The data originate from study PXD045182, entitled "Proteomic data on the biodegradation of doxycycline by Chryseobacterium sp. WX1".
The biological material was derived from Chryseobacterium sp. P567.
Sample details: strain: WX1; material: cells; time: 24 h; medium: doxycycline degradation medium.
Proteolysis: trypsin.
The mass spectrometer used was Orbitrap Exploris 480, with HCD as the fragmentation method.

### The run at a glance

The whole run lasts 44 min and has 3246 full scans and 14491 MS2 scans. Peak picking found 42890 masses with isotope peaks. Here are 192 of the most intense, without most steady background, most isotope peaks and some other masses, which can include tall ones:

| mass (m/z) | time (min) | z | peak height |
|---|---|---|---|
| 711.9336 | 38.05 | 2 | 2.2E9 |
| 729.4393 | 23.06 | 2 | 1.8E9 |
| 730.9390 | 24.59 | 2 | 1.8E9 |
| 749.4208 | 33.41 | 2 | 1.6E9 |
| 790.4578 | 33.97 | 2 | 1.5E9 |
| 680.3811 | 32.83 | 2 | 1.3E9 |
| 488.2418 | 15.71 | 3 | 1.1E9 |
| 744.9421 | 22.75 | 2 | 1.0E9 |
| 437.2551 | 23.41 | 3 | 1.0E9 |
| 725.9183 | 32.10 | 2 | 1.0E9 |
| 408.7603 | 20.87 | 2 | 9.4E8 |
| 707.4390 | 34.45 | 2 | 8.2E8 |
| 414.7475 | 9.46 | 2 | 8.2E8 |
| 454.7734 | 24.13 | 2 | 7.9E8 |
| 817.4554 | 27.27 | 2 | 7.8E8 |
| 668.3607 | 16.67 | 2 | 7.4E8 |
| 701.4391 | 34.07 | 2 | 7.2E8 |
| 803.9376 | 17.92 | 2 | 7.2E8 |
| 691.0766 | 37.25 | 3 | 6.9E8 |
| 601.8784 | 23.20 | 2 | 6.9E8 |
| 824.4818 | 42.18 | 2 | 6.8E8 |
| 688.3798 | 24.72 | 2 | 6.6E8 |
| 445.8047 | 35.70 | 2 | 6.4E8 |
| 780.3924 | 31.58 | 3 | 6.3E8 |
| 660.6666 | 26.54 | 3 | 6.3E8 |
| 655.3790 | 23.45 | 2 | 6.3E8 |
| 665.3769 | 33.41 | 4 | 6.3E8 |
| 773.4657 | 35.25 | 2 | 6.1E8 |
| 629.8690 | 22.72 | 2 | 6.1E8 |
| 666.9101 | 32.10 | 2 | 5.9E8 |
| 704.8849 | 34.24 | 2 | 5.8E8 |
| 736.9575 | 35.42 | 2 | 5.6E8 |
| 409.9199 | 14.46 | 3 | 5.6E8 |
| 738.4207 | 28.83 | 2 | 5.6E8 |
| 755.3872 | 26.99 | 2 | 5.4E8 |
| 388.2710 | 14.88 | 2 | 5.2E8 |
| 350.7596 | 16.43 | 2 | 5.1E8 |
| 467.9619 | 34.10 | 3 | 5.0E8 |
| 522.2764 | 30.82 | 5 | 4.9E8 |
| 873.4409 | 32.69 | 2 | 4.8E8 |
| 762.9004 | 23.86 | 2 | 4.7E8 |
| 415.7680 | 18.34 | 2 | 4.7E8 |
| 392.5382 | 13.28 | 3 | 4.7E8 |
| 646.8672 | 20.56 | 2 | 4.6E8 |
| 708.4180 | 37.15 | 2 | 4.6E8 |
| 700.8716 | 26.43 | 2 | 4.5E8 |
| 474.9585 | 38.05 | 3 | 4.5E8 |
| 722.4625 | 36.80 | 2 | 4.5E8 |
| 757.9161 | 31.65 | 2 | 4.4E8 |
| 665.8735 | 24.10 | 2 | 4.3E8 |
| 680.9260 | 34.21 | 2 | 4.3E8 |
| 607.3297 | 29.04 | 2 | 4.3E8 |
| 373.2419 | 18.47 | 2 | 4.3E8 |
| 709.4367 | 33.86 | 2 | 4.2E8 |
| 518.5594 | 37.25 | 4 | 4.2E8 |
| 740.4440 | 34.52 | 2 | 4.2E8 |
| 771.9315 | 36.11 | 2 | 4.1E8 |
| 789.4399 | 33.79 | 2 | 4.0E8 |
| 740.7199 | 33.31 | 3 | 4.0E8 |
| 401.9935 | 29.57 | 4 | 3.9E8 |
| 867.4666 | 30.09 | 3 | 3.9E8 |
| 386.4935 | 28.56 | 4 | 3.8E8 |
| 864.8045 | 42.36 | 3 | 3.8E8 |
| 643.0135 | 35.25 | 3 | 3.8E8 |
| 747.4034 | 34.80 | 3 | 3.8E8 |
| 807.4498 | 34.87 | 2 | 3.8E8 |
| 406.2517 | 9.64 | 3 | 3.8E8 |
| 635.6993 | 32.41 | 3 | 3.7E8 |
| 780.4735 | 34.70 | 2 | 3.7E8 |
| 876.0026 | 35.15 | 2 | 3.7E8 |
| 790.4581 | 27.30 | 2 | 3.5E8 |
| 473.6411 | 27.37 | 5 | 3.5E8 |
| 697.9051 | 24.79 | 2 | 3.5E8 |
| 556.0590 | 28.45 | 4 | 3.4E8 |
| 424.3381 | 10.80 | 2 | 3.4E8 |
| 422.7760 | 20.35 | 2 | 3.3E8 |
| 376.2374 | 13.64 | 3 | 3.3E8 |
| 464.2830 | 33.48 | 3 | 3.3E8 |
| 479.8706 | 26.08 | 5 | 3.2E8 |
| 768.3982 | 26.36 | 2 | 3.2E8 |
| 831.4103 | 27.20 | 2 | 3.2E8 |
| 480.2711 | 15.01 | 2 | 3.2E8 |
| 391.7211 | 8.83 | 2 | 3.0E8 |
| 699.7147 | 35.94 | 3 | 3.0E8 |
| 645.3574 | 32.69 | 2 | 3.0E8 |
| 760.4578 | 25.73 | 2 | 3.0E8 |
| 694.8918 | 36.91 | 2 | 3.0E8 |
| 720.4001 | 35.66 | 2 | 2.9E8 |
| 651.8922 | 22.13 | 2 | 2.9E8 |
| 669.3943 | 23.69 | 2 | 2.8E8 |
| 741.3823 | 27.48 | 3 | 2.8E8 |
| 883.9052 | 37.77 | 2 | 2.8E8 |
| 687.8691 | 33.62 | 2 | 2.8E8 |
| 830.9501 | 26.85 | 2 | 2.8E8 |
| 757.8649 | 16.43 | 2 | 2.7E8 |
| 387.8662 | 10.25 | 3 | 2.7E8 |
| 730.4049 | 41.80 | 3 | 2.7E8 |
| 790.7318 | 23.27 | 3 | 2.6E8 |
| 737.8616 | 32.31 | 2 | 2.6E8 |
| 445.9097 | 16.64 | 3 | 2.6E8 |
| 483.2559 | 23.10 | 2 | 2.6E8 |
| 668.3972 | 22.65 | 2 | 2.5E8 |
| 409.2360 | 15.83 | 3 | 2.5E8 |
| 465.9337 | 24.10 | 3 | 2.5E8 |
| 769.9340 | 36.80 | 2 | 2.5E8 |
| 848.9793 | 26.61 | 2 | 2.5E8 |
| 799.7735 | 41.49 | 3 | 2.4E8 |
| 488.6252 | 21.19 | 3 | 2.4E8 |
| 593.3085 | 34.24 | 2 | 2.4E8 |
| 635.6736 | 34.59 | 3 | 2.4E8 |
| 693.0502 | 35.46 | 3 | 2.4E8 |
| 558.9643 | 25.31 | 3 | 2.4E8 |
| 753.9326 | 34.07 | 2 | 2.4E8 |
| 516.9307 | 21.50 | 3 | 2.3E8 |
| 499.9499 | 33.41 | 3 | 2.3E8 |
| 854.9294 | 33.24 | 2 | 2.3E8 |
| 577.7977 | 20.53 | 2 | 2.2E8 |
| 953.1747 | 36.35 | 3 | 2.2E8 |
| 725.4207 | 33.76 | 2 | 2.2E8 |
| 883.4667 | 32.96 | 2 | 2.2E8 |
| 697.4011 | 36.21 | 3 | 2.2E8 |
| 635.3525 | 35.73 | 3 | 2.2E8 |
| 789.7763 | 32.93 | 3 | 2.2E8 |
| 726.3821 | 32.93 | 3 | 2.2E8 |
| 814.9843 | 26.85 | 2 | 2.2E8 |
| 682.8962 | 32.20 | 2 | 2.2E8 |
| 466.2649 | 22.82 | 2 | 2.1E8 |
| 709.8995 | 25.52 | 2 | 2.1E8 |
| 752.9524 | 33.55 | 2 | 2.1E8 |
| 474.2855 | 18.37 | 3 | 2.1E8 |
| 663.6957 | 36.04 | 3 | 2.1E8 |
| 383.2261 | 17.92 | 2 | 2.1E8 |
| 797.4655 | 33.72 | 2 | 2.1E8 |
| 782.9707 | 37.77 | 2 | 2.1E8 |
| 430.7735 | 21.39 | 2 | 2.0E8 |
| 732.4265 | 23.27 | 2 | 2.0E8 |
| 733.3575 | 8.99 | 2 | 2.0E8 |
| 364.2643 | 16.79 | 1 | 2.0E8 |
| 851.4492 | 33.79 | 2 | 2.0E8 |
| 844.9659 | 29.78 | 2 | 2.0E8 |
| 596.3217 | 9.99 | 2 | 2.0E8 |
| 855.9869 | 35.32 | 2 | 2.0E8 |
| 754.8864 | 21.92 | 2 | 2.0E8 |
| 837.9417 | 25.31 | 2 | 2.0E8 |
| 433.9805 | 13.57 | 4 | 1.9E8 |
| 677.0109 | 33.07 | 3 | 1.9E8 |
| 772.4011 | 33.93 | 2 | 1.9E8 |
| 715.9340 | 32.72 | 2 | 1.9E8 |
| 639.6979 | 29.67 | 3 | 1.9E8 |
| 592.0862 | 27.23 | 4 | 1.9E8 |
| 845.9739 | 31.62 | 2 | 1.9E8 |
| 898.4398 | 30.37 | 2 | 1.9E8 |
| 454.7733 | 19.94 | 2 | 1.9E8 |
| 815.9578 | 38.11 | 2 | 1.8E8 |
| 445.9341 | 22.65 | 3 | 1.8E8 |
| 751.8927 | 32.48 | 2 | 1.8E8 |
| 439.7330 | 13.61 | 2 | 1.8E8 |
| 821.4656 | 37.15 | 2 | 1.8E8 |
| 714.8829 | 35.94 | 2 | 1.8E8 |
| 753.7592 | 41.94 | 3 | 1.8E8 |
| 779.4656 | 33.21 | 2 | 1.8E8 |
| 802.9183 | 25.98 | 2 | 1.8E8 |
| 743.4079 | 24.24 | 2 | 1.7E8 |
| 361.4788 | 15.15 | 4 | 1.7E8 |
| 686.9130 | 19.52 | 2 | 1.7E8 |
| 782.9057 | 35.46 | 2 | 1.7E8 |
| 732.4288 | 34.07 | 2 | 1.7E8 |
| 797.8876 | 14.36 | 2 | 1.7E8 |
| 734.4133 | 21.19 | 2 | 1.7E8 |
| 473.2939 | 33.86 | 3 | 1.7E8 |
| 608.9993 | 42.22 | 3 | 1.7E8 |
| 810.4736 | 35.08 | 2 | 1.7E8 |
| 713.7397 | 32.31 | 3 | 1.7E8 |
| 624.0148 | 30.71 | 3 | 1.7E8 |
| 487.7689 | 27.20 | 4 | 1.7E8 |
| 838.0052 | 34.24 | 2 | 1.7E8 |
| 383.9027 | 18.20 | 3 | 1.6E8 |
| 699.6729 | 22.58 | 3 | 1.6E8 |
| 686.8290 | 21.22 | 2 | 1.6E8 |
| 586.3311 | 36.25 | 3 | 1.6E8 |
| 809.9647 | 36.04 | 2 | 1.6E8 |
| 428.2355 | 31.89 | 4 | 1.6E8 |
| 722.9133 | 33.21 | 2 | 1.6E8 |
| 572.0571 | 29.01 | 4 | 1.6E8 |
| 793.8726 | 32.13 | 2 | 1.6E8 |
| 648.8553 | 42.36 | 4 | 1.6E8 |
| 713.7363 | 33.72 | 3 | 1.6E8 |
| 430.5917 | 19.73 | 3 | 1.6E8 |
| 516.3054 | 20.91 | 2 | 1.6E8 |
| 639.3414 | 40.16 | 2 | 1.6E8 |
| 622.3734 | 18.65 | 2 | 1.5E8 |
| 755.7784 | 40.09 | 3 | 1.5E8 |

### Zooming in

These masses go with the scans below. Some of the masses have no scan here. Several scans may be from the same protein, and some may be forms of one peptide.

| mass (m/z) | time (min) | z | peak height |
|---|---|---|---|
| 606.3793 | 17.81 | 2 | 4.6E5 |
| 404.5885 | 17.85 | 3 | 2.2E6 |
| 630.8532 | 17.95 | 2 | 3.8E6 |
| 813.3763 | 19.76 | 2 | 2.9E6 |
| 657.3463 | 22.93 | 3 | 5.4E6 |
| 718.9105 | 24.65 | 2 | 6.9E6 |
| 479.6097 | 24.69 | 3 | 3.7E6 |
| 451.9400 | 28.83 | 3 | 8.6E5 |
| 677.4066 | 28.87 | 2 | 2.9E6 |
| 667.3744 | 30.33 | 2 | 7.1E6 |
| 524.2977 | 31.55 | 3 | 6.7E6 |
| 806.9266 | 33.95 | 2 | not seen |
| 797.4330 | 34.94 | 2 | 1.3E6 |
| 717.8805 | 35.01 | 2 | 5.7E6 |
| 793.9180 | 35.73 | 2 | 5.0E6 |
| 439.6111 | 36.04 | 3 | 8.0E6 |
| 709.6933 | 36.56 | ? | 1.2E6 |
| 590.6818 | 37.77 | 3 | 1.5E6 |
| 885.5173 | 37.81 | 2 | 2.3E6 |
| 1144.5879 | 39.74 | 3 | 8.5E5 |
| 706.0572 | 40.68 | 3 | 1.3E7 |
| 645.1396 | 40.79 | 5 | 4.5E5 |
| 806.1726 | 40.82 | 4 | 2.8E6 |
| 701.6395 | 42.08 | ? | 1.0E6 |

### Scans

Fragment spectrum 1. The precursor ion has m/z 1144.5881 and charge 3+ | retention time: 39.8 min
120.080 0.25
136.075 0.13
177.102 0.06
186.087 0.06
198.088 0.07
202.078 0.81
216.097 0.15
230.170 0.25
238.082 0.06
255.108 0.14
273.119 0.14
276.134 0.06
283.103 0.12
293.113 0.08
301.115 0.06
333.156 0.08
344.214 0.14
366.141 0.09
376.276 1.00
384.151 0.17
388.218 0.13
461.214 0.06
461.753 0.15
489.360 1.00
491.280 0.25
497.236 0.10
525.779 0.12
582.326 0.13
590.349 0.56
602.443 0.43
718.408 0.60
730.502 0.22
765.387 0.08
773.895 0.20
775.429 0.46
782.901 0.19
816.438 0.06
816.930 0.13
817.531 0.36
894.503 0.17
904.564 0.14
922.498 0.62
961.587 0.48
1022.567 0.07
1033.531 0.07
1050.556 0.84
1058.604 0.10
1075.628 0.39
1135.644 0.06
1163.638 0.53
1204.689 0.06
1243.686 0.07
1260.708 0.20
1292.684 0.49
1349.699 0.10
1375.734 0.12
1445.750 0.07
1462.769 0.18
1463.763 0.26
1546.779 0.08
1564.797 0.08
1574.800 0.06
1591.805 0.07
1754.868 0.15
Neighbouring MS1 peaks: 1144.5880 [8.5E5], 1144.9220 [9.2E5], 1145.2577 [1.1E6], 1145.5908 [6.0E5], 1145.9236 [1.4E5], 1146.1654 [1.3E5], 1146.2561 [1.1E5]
Peaks accounted for: 120.080 (F immonium), 136.075 (Y immonium), 186.087 (int QG), 198.088 (int NT-H2O), 216.097 (int NT), 230.170 (tag ion), 255.108 (int GNT-H2O), 273.119 (int GNT), 276.134 (int FQ), 283.103 (int EGN-H2O), 293.113 (int YE), 301.115 (int EGN), 333.156 (int QGF), 344.214 (b1), 376.276 (y1), 461.214 (int QGFQ), 489.360 (y2), 491.280 (b2), 590.349 (b3), 602.443 (y3), 718.408 (b4), 730.502 (y4), 775.429 (b5), 817.531 (y5), 894.503 (a6), 904.564 (y6), 922.498 (b6), 961.587 (y7), 1022.567 (a7), 1033.531 (b7-NH3), 1050.556 (b7), 1058.604 (y8-NH3), 1075.628 (y8), 1135.644 (a8), 1163.638 (b8), 1243.686 (y10-NH3), 1260.708 (y10), 1292.684 (b9), 1349.699 (b10), 1375.734 (y11), 1462.769 (y12), 1463.763 (y12 13C), 1546.779 (b12-H2O), 1564.797 (b12), 1591.805 (y13), 1754.868 (y14)
Candidate peptides:
1) [+229.1629]-NFVQGFQIEGNTIYESDGQNGSSQILK[+229.1629]	99%
From: Glutamine cyclotransferase (EU348_03015, A0A411DII5, Chryseobacterium indologenes)

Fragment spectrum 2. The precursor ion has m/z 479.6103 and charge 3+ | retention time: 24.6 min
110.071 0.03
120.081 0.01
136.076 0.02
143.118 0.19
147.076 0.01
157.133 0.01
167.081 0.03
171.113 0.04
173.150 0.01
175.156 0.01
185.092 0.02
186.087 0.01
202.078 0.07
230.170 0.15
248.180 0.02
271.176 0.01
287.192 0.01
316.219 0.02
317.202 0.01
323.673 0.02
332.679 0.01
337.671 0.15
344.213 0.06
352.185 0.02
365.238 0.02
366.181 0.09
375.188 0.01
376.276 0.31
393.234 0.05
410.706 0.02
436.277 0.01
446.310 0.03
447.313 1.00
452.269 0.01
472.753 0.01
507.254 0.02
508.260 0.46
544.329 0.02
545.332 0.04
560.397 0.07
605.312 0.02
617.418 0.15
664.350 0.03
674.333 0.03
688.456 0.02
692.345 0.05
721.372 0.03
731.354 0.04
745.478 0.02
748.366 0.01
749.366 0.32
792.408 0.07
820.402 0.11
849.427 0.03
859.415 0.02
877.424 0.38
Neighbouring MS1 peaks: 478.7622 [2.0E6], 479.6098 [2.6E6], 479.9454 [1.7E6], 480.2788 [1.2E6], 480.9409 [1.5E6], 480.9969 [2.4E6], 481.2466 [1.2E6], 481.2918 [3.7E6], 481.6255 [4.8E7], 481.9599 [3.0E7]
Peaks accounted for: 136.076 (Y immonium), 143.118 (int GI-CO), 167.081 (int PS-H2O), 171.113 (int GI), 185.092 (int PS), 186.087 (int GAG), 230.170 (tag ion), 365.238 (a1), 376.276 (y1), 393.234 (b1), 447.313 (y2), 508.260 (b2), 560.397 (y3), 605.312 (b3), 617.418 (y4), 664.350 (a4), 674.333 (b4-H2O), 688.456 (y5), 692.345 (b4), 721.372 (a5), 731.354 (b5-H2O), 745.478 (y6), 749.366 (b5), 792.408 (a6), 820.402 (b6), 849.427 (a7), 859.415 (b7-H2O), 877.424 (b7)
Candidate peptides:
1) [+229.1629]-YDPSGAGIAK[+229.1629]	99%
From: Polyisoprenoid-binding protein (EU348_06245, A0A411DKB9, Chryseobacterium indologenes)

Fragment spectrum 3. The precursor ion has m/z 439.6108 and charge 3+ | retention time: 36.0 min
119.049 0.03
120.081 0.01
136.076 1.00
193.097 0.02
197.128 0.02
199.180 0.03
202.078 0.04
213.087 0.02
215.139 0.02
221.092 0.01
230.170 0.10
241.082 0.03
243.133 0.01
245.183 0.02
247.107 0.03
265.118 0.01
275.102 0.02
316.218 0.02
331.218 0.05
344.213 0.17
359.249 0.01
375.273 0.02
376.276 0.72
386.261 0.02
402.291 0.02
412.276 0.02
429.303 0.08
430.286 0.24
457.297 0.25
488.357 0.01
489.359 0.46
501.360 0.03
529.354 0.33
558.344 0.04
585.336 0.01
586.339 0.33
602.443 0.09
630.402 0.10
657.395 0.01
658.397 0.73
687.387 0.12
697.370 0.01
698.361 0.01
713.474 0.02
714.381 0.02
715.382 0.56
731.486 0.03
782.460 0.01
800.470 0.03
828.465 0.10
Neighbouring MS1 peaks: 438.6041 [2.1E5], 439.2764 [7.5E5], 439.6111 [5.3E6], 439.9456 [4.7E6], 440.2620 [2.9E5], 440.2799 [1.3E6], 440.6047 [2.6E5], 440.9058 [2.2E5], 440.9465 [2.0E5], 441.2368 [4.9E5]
Peaks accounted for: 215.139 (int LE-CO), 230.170 (tag ion), 243.133 (int LE), 245.183 (y2++), 316.218 (a1), 344.213 (b1), 359.249 (y1-NH3), 376.276 (y1), 429.303 (a2), 457.297 (b2), 489.359 (y2), 558.344 (a3), 586.339 (b3), 602.443 (y3), 687.387 (a4), 697.370 (b4-H2O), 698.361 (b4-NH3), 713.474 (y4-H2O), 715.382 (b4), 731.486 (y4), 800.470 (a5), 828.465 (b5)
Candidate peptides:
1) [+229.1629]-NLEELIK[+229.1629]	25%
2) [+229.1629]-NIEELIK[+229.1629]	25%
3) [+229.1629]-NLEEIIK[+229.1629]	25%
4) [+229.1629]-NIEELLK[+229.1629]	25%
The sequence fits with Ile and with Leu.
From: Pyrroline-5-carboxylate reductase (proC, A0A3G5YZG5, Chryseobacterium indologenes)

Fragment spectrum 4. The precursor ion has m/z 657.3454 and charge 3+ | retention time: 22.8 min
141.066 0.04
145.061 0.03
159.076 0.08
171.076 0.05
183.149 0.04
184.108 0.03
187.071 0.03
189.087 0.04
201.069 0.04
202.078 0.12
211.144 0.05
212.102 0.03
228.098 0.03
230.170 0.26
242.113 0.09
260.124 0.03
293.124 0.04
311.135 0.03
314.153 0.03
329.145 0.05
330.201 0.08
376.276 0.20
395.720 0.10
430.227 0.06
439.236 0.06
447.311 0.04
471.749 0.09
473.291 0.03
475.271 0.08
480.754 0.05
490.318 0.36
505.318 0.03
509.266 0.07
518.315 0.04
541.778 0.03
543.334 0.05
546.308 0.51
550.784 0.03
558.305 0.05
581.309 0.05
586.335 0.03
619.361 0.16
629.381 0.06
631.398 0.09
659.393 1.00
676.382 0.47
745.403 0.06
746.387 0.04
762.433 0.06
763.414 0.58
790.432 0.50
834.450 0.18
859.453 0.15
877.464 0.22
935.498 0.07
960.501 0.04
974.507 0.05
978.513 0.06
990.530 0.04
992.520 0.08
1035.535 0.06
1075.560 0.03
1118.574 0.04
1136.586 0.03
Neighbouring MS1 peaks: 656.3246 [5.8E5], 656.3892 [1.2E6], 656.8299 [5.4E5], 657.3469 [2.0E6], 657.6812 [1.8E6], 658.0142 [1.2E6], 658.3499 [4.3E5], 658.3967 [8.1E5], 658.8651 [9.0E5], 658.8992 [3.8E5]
Peaks accounted for: 141.066 (int GT-H2O), 145.061 (int SG), 159.076 (int GT), 171.076 (int ST-H2O), 187.071 (int GE), 189.087 (int ST), 230.170 (tag ion), 242.113 (int TGT-H2O), 260.124 (int TGT), 376.276 (y1), 473.291 (y2-NH3), 475.271 (b3), 490.318 (y2), 518.315 (a4), 546.308 (b4), 619.361 (y3), 631.398 (a5), 659.393 (b5), 676.382 (y4), 745.403 (y5-H2O), 746.387 (y5-NH3), 762.433 (a6), 763.414 (y5), 790.432 (b6), 834.450 (y6), 859.453 (b7-H2O), 877.464 (b7), 935.498 (y7), 960.501 (b8-H2O), 974.507 (y8-H2O), 978.513 (b8), 992.520 (y8), 1035.535 (b9), 1075.560 (y9-H2O), 1118.574 (b10-H2O), 1136.586 (b10)
Candidate peptides:
1) [+229.1629]-SGTALMSTGTASGENK[+229.1629]	99%
From: Cell division protein FtsZ (ftsZ, A0A411DSA1, Chryseobacterium indologenes)

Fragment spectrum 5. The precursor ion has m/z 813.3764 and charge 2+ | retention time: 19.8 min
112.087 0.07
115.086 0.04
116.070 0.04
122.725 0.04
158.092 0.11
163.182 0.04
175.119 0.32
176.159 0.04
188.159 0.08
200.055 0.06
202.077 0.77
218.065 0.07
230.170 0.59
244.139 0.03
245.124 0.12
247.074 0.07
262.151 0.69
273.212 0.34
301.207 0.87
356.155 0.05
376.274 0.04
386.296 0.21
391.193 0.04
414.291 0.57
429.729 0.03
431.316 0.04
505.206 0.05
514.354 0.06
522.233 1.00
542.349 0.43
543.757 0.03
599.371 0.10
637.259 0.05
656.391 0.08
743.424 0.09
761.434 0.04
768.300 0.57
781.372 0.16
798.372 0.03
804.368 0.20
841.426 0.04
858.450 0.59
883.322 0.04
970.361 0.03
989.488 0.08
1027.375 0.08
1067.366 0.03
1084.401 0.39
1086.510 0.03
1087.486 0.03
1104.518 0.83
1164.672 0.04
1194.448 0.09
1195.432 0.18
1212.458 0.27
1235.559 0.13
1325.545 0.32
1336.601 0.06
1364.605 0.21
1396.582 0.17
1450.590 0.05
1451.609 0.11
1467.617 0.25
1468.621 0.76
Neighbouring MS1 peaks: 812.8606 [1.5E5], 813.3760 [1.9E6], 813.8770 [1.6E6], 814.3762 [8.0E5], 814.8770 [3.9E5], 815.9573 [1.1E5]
Peaks accounted for: 112.087 (R-NH3 immonium), 158.092 (y1-NH3), 175.119 (y1), 230.170 (tag ion), 244.139 (y2-H2O), 245.124 (y2-NH3), 247.074 (int DM), 262.151 (y2), 273.212 (a1), 301.207 (b1), 386.296 (a2), 391.193 (y3), 414.291 (b2), 505.206 (y4-NH3), 514.354 (a3), 522.233 (y4), 542.349 (b3), 599.371 (b4), 637.259 (y5), 656.391 (b5), 743.424 (b6), 768.300 (y6), 804.368 (precursor-H2O++), 841.426 (b7-NH3), 858.450 (b7), 883.322 (y7), 970.361 (y8), 989.488 (b8), 1027.375 (y9), 1067.366 (y10-NH3), 1084.401 (y10), 1086.510 (b9-H2O), 1087.486 (b9-NH3), 1104.518 (b9), 1194.448 (y11-H2O), 1195.432 (y11-NH3), 1212.458 (y11), 1235.559 (b10), 1325.545 (y12), 1336.601 (a11), 1364.605 (b11)
Candidate peptides:
1) [+229.1629]-AIQGGSDMDMESR	99%
From: beta-glucosidase (bglX, A0A411DT82, Chryseobacterium indologenes)

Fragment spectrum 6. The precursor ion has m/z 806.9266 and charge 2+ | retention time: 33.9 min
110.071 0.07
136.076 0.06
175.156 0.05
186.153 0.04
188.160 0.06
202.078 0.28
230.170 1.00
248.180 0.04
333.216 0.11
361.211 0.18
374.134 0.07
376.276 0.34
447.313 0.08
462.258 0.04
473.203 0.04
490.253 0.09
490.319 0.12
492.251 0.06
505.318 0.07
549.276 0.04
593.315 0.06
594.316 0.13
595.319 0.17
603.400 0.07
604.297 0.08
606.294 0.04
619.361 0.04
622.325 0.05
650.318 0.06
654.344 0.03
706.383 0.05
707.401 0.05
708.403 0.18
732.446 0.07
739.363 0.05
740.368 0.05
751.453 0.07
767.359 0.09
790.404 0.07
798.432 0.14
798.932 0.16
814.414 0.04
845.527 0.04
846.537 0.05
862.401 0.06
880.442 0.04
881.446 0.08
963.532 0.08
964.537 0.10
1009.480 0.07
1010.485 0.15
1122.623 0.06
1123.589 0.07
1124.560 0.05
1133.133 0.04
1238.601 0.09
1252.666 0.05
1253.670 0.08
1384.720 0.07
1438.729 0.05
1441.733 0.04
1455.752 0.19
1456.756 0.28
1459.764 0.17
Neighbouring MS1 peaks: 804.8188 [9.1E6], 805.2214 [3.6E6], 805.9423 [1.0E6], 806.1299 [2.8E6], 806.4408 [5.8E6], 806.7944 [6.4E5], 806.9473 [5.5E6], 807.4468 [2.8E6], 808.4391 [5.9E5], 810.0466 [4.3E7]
Peaks accounted for: 230.170 (tag ion), 333.216 (a1), 361.211 (b1), 376.276 (y1), 492.251 (b2), 505.318 (y2), 549.276 (b3), 622.325 (a4), 650.318 (b4), 751.453 (y4), 862.401 (b6), 963.532 (y6), 964.537 (y6 13C), 1009.480 (b7)
Candidate peptides:
1) [+229.1629]-MMGTPDFVEK[+229.1629]	95%
From: Cyclase family protein (EU348_04620, A0A411DJM9, Chryseobacterium indologenes)

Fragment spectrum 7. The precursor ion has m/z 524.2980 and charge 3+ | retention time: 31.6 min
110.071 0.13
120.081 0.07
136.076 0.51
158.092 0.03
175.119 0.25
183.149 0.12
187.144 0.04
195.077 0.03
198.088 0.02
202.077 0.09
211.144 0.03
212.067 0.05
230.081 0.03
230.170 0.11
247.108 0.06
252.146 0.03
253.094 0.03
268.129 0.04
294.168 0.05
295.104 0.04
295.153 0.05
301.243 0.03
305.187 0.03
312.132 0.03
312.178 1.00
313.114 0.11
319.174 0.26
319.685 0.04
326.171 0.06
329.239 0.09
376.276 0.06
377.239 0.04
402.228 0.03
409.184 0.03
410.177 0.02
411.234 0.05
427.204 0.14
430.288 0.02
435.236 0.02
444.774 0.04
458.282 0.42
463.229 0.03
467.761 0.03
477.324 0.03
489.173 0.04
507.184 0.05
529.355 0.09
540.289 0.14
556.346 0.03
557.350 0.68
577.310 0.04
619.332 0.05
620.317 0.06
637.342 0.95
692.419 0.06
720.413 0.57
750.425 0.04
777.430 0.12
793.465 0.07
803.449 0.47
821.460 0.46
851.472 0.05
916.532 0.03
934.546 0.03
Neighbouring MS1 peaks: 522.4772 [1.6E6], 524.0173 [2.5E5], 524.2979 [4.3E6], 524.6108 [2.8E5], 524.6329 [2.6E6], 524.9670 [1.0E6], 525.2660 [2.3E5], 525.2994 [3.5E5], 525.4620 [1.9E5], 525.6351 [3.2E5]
Peaks accounted for: 110.071 (H immonium), 136.076 (Y immonium), 158.092 (y1-NH3), 175.119 (y1), 183.149 (int IP-CO), 211.144 (int IP), 230.170 (tag ion), 253.094 (int DH), 294.168 (y2-H2O), 295.153 (y2-NH3), 301.243 (a1), 312.178 (y2), 319.174 (y5++), 326.171 (int PLD), 329.239 (b1), 410.177 (y3-NH3), 427.204 (y3), 430.288 (a2), 458.282 (b2), 463.229 (int PLDH), 529.355 (a3), 540.289 (y4), 557.350 (b3), 619.332 (y5-H2O), 620.317 (y5-NH3), 637.342 (y5), 692.419 (a4), 720.413 (b4), 750.425 (y6), 793.465 (a5), 803.449 (b5-H2O), 821.460 (b5), 851.472 (y7), 916.532 (b6-H2O), 934.546 (b6)
Candidate peptides:
1) [+229.1629]-VEVYTIPLDHR	99%
From: Ribonuclease Z (rnz, A0AAD0Z3C1, Chryseobacterium indologenes)

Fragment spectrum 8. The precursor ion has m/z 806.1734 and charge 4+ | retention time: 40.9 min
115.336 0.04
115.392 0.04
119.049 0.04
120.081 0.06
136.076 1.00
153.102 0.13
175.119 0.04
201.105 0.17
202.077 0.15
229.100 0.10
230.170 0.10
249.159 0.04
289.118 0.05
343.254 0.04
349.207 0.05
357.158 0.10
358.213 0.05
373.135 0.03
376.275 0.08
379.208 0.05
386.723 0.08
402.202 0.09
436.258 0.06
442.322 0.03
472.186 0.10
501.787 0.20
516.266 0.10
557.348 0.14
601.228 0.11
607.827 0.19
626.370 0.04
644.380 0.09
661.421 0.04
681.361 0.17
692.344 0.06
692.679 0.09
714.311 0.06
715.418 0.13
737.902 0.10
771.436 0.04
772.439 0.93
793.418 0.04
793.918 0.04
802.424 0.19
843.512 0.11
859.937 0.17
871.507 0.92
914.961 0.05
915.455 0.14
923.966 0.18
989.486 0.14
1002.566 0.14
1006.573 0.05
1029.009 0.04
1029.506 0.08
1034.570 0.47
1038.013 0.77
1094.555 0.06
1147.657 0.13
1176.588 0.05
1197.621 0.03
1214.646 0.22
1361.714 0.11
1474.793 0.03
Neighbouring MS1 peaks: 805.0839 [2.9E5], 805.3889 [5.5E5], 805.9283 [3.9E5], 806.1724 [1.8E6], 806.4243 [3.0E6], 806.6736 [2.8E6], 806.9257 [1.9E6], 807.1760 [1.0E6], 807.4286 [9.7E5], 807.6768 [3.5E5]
Peaks accounted for: 120.081 (F immonium), 136.076 (Y immonium), 175.119 (y1), 201.105 (int PM-CO), 229.100 (int PM), 230.170 (tag ion), 343.254 (b1), 357.158 (int PMQ), 358.213 (int IFP), 373.135 (int QDE), 379.208 (y3), 442.322 (b2), 472.186 (int PMQD), 501.787 (y6++), 516.266 (y4), 557.348 (b3), 601.228 (int PMQDE), 607.827 (y8++), 626.370 (b4-H2O), 644.380 (b4), 681.361 (y9++), 692.344 (y15+++), 692.679 (y15+++ 13C), 714.311 (int PMQDEI), 715.418 (b5), 737.902 (y10++), 771.436 (int K[+229.1629]EHF), 772.439 (b6), 793.418 (y11-H2O++), 793.918 (y11-NH3++), 802.424 (y11++), 843.512 (a7), 859.937 (y12++), 871.507 (b7), 914.961 (y13-H2O++), 915.455 (y13-NH3++), 923.966 (y13++), 989.486 (y14++), 1002.566 (y6), 1006.573 (a8), 1029.009 (y15-H2O++), 1029.506 (y15-NH3++), 1034.570 (b8), 1038.013 (y15++), 1094.555 (y16++), 1147.657 (b9), 1197.621 (y8-NH3), 1214.646 (y8), 1361.714 (y9), 1474.793 (y10)
Candidate peptides:
1) [+229.1629]-LVDSAGVYLPMQDEIFPDK[+229.1629]EHFGR	99%
From: Acyl-CoA carboxylase subunit beta (EU348_13850, A0A411DPF5, Chryseobacterium indologenes)

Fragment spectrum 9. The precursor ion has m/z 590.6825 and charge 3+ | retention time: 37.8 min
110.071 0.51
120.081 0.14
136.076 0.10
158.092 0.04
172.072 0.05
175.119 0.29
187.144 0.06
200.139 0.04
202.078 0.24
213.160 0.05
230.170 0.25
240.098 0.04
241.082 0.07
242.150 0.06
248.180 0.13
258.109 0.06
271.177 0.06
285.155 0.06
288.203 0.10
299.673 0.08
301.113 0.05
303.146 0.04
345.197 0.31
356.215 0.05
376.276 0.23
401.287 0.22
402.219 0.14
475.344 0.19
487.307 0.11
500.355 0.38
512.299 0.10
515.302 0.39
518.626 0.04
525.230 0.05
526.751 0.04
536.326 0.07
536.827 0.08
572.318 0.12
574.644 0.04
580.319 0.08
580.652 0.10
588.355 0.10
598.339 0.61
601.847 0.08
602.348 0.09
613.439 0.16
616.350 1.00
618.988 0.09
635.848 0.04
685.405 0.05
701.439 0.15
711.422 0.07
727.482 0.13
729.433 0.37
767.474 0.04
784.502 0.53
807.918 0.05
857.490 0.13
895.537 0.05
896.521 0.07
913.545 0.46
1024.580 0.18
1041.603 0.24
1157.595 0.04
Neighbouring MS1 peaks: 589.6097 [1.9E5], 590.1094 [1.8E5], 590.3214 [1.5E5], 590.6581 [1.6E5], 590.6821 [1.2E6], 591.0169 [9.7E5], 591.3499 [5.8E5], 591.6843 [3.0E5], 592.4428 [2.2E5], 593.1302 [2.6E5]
Peaks accounted for: 158.092 (y1-NH3), 172.072 (int GN), 175.119 (y1), 213.160 (int IV), 230.170 (tag ion), 240.098 (int QE-H2O), 242.150 (int IQ), 258.109 (int QE), 271.177 (y2-NH3), 285.155 (int GNI), 288.203 (y2), 301.113 (int EGN), 345.197 (b1), 401.287 (y3), 402.219 (b2), 487.307 (a3), 500.355 (y4), 512.299 (y9-H2O++), 515.302 (b3), 588.355 (a4), 598.339 (b4-H2O), 613.439 (y5), 616.350 (b4), 701.439 (a5), 711.422 (b5-H2O), 727.482 (y6), 729.433 (b5), 767.474 (y7-NH3), 784.502 (y7), 857.490 (b6), 895.537 (y8-H2O), 896.521 (y8-NH3), 913.545 (y8), 1024.580 (y9-NH3), 1041.603 (y9), 1157.595 (b9)
Candidate peptides:
1) [+229.1629]-N[+0.9840]GITIQEGNIVLIR	99%
From: Cyclase family protein (EU348_04620, A0A411DJM9, Chryseobacterium indologenes)

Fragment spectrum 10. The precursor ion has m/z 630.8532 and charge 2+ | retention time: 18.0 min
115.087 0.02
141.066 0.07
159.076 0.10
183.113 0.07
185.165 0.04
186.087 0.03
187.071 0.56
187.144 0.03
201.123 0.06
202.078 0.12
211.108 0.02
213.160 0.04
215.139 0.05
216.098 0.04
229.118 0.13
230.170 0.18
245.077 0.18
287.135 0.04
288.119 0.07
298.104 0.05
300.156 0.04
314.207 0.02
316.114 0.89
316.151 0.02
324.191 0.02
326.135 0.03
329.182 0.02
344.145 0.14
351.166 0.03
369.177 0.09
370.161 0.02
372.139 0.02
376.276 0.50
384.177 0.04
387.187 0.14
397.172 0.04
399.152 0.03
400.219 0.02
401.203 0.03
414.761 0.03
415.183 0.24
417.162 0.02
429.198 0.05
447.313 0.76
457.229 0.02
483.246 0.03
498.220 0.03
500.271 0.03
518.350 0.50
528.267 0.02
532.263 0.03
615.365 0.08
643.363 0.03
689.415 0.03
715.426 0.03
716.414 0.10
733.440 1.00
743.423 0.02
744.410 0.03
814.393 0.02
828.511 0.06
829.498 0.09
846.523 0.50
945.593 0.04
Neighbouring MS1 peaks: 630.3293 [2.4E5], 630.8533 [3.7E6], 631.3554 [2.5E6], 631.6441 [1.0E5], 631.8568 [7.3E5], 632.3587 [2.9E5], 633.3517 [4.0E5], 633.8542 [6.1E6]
Peaks accounted for: 159.076 (a2), 185.165 (int VL-CO), 186.087 (int NA), 187.071 (b2), 187.144 (int LT-CO), 201.123 (int EV-CO), 211.108 (int EV-H2O), 213.160 (int VL), 215.139 (int LT), 216.098 (int TN), 229.118 (int EV), 230.170 (tag ion), 245.077 (int DE), 287.135 (int TNA), 288.119 (a3), 298.104 (b3-H2O), 314.207 (int VLT), 316.114 (b3), 326.135 (int DEV-H2O), 329.182 (int LTN), 344.145 (int DEV), 376.276 (y1), 387.187 (a4), 397.172 (b4-H2O), 400.219 (int LTNA), 414.761 (y6-H2O++), 415.183 (b4), 447.313 (y2), 457.229 (int DEVL), 500.271 (a5), 518.350 (y3), 528.267 (b5), 615.365 (y4-NH3), 715.426 (y5-H2O), 716.414 (y5-NH3), 733.440 (y5), 814.393 (b8), 828.511 (y6-H2O), 829.498 (y6-NH3), 846.523 (y6), 945.593 (y7)
Candidate peptides:
1) ADEVLTNAAK[+229.1629]	99%
From: Cell division protein FtsZ (ftsZ, A0A411DSA1, Chryseobacterium indologenes)

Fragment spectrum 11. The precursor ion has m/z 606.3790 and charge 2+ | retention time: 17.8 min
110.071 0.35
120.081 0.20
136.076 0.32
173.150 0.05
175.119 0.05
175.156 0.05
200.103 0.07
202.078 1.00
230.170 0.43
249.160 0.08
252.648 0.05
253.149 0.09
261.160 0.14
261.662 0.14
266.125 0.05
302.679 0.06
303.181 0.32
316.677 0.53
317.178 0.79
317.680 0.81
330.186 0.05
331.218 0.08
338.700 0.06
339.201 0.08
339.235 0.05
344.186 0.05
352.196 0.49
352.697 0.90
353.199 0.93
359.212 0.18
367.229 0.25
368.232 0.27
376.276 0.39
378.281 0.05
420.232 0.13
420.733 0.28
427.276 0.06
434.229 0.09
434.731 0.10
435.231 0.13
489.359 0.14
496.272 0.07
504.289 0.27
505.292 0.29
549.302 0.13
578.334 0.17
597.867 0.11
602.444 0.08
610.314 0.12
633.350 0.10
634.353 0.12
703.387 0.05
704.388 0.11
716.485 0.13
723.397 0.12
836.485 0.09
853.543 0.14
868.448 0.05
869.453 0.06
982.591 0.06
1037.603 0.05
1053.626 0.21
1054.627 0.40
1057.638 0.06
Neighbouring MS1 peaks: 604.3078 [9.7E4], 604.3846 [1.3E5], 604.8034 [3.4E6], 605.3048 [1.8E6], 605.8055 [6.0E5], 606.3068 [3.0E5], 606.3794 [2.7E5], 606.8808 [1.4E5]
Peaks accounted for: 110.071 (H immonium), 230.170 (tag ion), 331.218 (a1), 353.199 (b5-H2O++), 359.212 (b1), 376.276 (y1), 427.276 (y6++), 489.359 (y2), 496.272 (b2), 597.867 (precursor-NH3++), 602.444 (y3), 610.314 (b4), 716.485 (y5), 723.397 (b5), 836.485 (b6), 853.543 (y6)
Candidate peptides:
1) [+229.1629]-EHGGIIK[+229.1629]	95%
From: Acyl-CoA carboxylase subunit beta (EU348_13850, A0A411DPF5, Chryseobacterium indologenes)

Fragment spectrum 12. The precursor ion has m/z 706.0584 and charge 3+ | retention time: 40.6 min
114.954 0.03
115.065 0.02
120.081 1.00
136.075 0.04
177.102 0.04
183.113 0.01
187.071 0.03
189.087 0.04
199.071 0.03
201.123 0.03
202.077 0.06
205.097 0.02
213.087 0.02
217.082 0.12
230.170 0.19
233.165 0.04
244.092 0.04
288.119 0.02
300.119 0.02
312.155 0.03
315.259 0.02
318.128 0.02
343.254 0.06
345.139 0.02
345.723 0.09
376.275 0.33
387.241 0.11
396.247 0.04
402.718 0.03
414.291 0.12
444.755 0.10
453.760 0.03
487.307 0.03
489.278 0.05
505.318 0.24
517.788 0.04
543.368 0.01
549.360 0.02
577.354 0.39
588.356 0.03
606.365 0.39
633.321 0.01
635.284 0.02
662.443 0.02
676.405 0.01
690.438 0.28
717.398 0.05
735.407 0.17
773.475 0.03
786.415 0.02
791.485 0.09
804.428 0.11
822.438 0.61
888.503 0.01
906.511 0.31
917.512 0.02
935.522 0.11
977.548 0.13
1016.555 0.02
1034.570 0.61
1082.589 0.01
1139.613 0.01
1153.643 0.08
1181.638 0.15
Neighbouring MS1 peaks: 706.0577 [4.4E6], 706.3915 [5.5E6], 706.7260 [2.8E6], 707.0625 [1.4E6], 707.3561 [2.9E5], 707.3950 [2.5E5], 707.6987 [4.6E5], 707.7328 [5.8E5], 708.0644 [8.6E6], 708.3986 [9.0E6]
Peaks accounted for: 120.081 (F immonium), 136.075 (Y immonium), 177.102 (int GF-CO), 183.113 (int IS-H2O), 187.071 (int DA), 189.087 (int TD-CO), 199.071 (int TD-H2O), 201.123 (int IS), 205.097 (int GF), 217.082 (int TD), 230.170 (tag ion), 244.092 (int DAG), 288.119 (int TDA), 300.119 (int SET-H2O), 315.259 (a1), 318.128 (int SET), 343.254 (b1), 345.139 (int TDAG), 376.275 (y1), 402.718 (y5-H2O++), 414.291 (b2), 487.307 (y2-H2O), 505.318 (y2), 549.360 (a3), 577.354 (b3), 588.356 (y3-H2O), 606.365 (y3), 662.443 (a4), 690.438 (b4), 717.398 (y4-H2O), 735.407 (y4), 773.475 (b5-H2O), 791.485 (b5), 804.428 (y5-H2O), 822.438 (y5), 888.503 (b6-H2O), 906.511 (b6), 917.512 (y6-H2O), 935.522 (y6), 977.548 (b7), 1016.555 (b8-H2O), 1034.570 (b8), 1082.589 (y7), 1139.613 (y8), 1153.643 (a9), 1181.638 (b9)
Candidate peptides:
1) [+229.1629]-LAYITDAGFISETEK[+229.1629]	99%
From: MBL fold metallo-hydrolase (EG352_21405, A0AAD0Z0Q2, Chryseobacterium indologenes)

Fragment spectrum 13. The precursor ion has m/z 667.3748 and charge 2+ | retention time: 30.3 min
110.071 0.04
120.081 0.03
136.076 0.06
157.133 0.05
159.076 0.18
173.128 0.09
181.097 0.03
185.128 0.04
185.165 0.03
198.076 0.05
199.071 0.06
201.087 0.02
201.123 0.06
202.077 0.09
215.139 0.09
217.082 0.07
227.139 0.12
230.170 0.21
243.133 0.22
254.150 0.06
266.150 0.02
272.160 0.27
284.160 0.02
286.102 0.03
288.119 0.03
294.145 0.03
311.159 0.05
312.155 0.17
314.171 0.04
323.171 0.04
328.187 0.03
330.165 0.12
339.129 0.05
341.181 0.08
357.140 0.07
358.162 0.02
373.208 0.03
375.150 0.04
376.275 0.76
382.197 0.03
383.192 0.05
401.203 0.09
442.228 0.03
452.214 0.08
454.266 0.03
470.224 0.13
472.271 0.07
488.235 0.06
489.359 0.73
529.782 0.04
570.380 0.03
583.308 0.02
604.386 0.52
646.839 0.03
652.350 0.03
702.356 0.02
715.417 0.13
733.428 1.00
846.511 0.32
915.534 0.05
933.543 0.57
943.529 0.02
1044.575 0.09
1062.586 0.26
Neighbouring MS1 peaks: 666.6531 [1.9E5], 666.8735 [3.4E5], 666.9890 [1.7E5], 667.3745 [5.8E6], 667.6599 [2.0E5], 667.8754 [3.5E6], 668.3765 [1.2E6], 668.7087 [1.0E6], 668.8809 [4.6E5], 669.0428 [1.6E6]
Peaks accounted for: 157.133 (int AI-CO), 159.076 (b2), 173.128 (int SI-CO), 185.128 (int AI), 199.071 (int ES-H2O), 201.123 (int SI), 215.139 (int IE-CO), 217.082 (int ES), 230.170 (tag ion), 243.133 (int IE), 254.150 (b3-H2O), 272.160 (b3), 312.155 (int IES-H2O), 314.171 (int AIE), 330.165 (int IES), 358.162 (int IED), 373.208 (a4), 376.275 (y1), 383.192 (b4-H2O), 401.203 (b4), 470.224 (b5-H2O), 488.235 (b5), 489.359 (y2), 583.308 (b6-H2O), 604.386 (y3), 715.417 (y4-H2O), 733.428 (y4), 846.511 (y5), 915.534 (y6-H2O), 933.543 (y6), 1044.575 (y7-H2O), 1062.586 (y7)
Candidate peptides:
1) SAIESIEDIK[+229.1629]	99%
From: Cell division protein FtsZ (ftsZ, A0A411DSA1, Chryseobacterium indologenes)

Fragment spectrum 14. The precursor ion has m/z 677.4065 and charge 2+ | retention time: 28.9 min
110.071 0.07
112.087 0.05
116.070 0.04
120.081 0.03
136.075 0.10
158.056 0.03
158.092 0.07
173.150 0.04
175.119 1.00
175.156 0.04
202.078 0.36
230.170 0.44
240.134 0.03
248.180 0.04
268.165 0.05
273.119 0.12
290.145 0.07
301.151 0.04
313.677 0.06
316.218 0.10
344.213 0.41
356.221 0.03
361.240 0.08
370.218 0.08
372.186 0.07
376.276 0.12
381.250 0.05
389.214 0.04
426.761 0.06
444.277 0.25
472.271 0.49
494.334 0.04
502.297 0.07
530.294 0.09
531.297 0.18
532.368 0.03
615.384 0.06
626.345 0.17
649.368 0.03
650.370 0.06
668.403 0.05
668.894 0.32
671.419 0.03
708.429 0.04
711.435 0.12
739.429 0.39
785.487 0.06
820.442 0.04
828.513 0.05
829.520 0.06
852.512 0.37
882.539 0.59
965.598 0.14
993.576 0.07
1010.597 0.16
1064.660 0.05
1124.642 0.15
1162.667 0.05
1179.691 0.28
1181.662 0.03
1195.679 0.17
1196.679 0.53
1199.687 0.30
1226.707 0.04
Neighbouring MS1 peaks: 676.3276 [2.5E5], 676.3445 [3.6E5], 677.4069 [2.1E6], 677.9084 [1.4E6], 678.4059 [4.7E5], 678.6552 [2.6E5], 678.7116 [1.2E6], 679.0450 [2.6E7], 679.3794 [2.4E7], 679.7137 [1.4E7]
Peaks accounted for: 112.087 (R-NH3 immonium), 158.092 (y1-NH3), 175.119 (y1), 230.170 (tag ion), 268.165 (int PGI), 273.119 (y2-NH3), 290.145 (y2), 316.218 (a1), 344.213 (b1), 356.221 (y6-NH3++), 372.186 (y3-NH3), 381.250 (int PGII), 389.214 (y3), 444.277 (a2), 472.271 (b2), 494.334 (int PGIII), 502.297 (y4), 615.384 (y5), 626.345 (b4), 668.403 (precursor-H2O++), 668.894 (precursor-NH3++), 711.435 (y6-NH3), 739.429 (b5), 785.487 (y7), 852.512 (b6), 882.539 (y8), 965.598 (b7), 993.576 (y9-NH3), 1010.597 (y9), 1064.660 (b8), 1162.667 (b9-NH3), 1179.691 (b9)
Candidate peptides:
1) [+229.1629]-NQPGIIIVDR	99%
From: alpha-L-fucosidase (AOB46_02420, A0A0N0ZY91, Chryseobacterium indologenes)

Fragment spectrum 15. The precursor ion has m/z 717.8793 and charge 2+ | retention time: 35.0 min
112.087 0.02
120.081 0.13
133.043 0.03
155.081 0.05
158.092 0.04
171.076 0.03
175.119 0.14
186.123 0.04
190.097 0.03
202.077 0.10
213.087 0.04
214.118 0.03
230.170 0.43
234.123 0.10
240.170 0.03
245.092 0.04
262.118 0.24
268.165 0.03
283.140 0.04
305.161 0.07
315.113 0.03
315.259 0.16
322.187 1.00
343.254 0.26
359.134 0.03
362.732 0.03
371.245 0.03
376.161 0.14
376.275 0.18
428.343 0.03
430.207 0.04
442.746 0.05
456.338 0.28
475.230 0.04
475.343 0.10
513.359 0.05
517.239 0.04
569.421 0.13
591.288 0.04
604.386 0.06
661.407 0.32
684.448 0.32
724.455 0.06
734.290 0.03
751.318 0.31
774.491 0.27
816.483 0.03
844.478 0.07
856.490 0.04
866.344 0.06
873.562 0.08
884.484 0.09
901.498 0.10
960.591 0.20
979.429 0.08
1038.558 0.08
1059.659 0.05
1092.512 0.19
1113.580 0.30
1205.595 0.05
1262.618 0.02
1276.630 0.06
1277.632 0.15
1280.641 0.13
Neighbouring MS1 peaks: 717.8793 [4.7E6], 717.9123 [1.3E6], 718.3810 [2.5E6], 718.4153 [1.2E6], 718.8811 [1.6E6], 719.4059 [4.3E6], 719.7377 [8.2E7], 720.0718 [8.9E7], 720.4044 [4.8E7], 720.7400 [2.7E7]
Peaks accounted for: 112.087 (R-NH3 immonium), 120.081 (F immonium), 133.043 (C(cam) immonium), 155.081 (int GP), 158.092 (y1-NH3), 175.119 (y1), 213.087 (int PD), 230.170 (tag ion), 305.161 (y2-NH3), 315.113 (int C[+57.0215]GP), 315.259 (a1), 322.187 (y2), 343.254 (b1), 376.161 (y6++), 428.343 (a2), 456.338 (b2), 517.239 (y4-NH3), 569.421 (b3), 591.288 (y5), 684.448 (b4), 734.290 (y6-NH3), 751.318 (y6), 816.483 (a5), 844.478 (b5), 866.344 (y7), 901.498 (b6), 979.429 (y8), 1092.512 (y9), 1113.580 (b8)
Candidate peptides:
1) [+229.1629]-ILIDC[+57.0215]GPDFR	90%
From: MBL fold metallo-hydrolase (EG352_21405, A0AAD0Z0Q2, Chryseobacterium indologenes)

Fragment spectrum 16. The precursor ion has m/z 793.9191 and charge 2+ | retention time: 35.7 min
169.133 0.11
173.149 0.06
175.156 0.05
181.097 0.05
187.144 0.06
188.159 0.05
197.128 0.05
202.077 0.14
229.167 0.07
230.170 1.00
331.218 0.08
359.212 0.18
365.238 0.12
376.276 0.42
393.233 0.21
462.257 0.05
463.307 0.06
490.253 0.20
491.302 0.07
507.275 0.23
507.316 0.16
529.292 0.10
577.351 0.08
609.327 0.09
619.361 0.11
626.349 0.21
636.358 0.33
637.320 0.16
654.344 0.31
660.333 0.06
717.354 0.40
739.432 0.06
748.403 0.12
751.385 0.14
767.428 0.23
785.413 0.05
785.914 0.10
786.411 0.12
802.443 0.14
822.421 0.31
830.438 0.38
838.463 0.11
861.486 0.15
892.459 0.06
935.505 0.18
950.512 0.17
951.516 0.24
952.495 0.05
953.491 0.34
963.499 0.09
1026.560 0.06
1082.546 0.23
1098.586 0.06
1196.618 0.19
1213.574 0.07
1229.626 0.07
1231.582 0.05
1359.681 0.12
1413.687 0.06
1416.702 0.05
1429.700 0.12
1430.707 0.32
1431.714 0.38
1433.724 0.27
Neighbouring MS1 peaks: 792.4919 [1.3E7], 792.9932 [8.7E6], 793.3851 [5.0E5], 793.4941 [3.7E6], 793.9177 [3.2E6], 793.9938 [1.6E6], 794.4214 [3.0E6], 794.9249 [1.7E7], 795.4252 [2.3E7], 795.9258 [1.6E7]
Peaks accounted for: 230.170 (tag ion), 331.218 (a1), 359.212 (b1), 376.276 (y1), 462.257 (a2), 463.307 (y2), 490.253 (b2), 577.351 (y3), 609.327 (a3), 637.320 (b3), 950.512 (y6)
Candidate peptides:
1) [+229.1629]-EMFPFENSK[+229.1629]	85%
2) other	15%
From: 1-acyl-sn-glycerol-3-phosphate acyltransferase (EU348_20255, A0A411DSM3, Chryseobacterium indologenes)

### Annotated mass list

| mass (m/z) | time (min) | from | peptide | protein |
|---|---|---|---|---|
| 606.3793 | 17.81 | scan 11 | [+229.1629]-EHGGIIK[+229.1629] | Acyl-CoA carboxylase subunit beta (A0A411DPF5) |
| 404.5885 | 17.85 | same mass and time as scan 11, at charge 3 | [+229.1629]-EHGGIIK[+229.1629] | Acyl-CoA carboxylase subunit beta (A0A411DPF5) |
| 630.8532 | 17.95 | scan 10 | ADEVLTNAAK[+229.1629] | ftsZ |
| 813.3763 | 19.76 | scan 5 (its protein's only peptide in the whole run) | [+229.1629]-AIQGGSDMDMESR | bglX (rests on one peptide) |
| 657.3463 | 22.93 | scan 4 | [+229.1629]-SGTALMSTGTASGENK[+229.1629] | ftsZ |
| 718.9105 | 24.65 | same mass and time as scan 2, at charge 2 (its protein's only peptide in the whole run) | [+229.1629]-YDPSGAGIAK[+229.1629] | Polyisoprenoid-binding protein (A0A411DKB9) (rests on one peptide) |
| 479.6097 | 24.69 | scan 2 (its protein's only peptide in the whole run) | [+229.1629]-YDPSGAGIAK[+229.1629] | Polyisoprenoid-binding protein (A0A411DKB9) (rests on one peptide) |
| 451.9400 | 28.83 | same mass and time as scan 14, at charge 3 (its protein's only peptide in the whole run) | [+229.1629]-NQPGIIIVDR | alpha-L-fucosidase (A0A0N0ZY91) (rests on one peptide) |
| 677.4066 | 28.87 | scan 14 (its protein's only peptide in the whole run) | [+229.1629]-NQPGIIIVDR | alpha-L-fucosidase (A0A0N0ZY91) (rests on one peptide) |
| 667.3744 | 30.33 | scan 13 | SAIESIEDIK[+229.1629] | ftsZ |
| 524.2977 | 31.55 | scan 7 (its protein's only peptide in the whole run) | [+229.1629]-VEVYTIPLDHR | rnz (rests on one peptide) |
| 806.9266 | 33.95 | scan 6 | [+229.1629]-MMGTPDFVEK[+229.1629] | Cyclase family protein (A0A411DJM9) |
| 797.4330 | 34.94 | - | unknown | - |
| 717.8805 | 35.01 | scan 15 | [+229.1629]-ILIDC[+57.0215]GPDFR | MBL fold metallo-hydrolase (A0AAD0Z0Q2) |
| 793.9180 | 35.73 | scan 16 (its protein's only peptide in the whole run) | [+229.1629]-EMFPFENSK[+229.1629] | 1-acyl-sn-glycerol-3-phosphate acyltransferase (A0A411DSM3) (rests on one peptide) |
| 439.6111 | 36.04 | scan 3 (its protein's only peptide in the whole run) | [+229.1629]-NLEELIK[+229.1629] (I or L uncertain) | proC (rests on one peptide) |
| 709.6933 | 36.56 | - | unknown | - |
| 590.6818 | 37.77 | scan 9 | [+229.1629]-N[+0.9840]GITIQEGNIVLIR | Cyclase family protein (A0A411DJM9) |
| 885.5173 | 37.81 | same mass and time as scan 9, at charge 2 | [+229.1629]-N[+0.9840]GITIQEGNIVLIR | Cyclase family protein (A0A411DJM9) |
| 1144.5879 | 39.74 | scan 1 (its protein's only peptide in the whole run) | [+229.1629]-NFVQGFQIEGNTIYESDGQNGSSQILK[+229.1629] | Glutamine cyclotransferase (A0A411DII5) (rests on one peptide) |
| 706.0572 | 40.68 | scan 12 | [+229.1629]-LAYITDAGFISETEK[+229.1629] | MBL fold metallo-hydrolase (A0AAD0Z0Q2) |
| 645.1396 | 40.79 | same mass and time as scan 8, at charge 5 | [+229.1629]-LVDSAGVYLPMQDEIFPDK[+229.1629]EHFGR | Acyl-CoA carboxylase subunit beta (A0A411DPF5) |
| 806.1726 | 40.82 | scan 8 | [+229.1629]-LVDSAGVYLPMQDEIFPDK[+229.1629]EHFGR | Acyl-CoA carboxylase subunit beta (A0A411DPF5) |
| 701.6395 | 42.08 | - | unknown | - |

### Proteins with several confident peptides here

- Scans 4, 10 and 13: 3 peptides of Cell division protein FtsZ (ftsZ, A0A411DSA1, Chryseobacterium indologenes). These scans cover residues 88-97, 193-202 and 228-243 of its 637 residues.
- Scans 6 and 9: 2 peptides of Cyclase family protein (EU348_04620, A0A411DJM9, Chryseobacterium indologenes). These scans cover residues 128-141 and 147-156 of its 257 residues.
- Scans 8 and 11: 2 peptides of Acyl-CoA carboxylase subunit beta (EU348_13850, A0A411DPF5, Chryseobacterium indologenes). These scans cover residues 134-157 and 392-398 of its 542 residues.
- Scans 12 and 15: 2 peptides of MBL fold metallo-hydrolase (EG352_21405, A0AAD0Z0Q2, Chryseobacterium indologenes). These scans cover residues 48-57 and 166-180 of its 255 residues.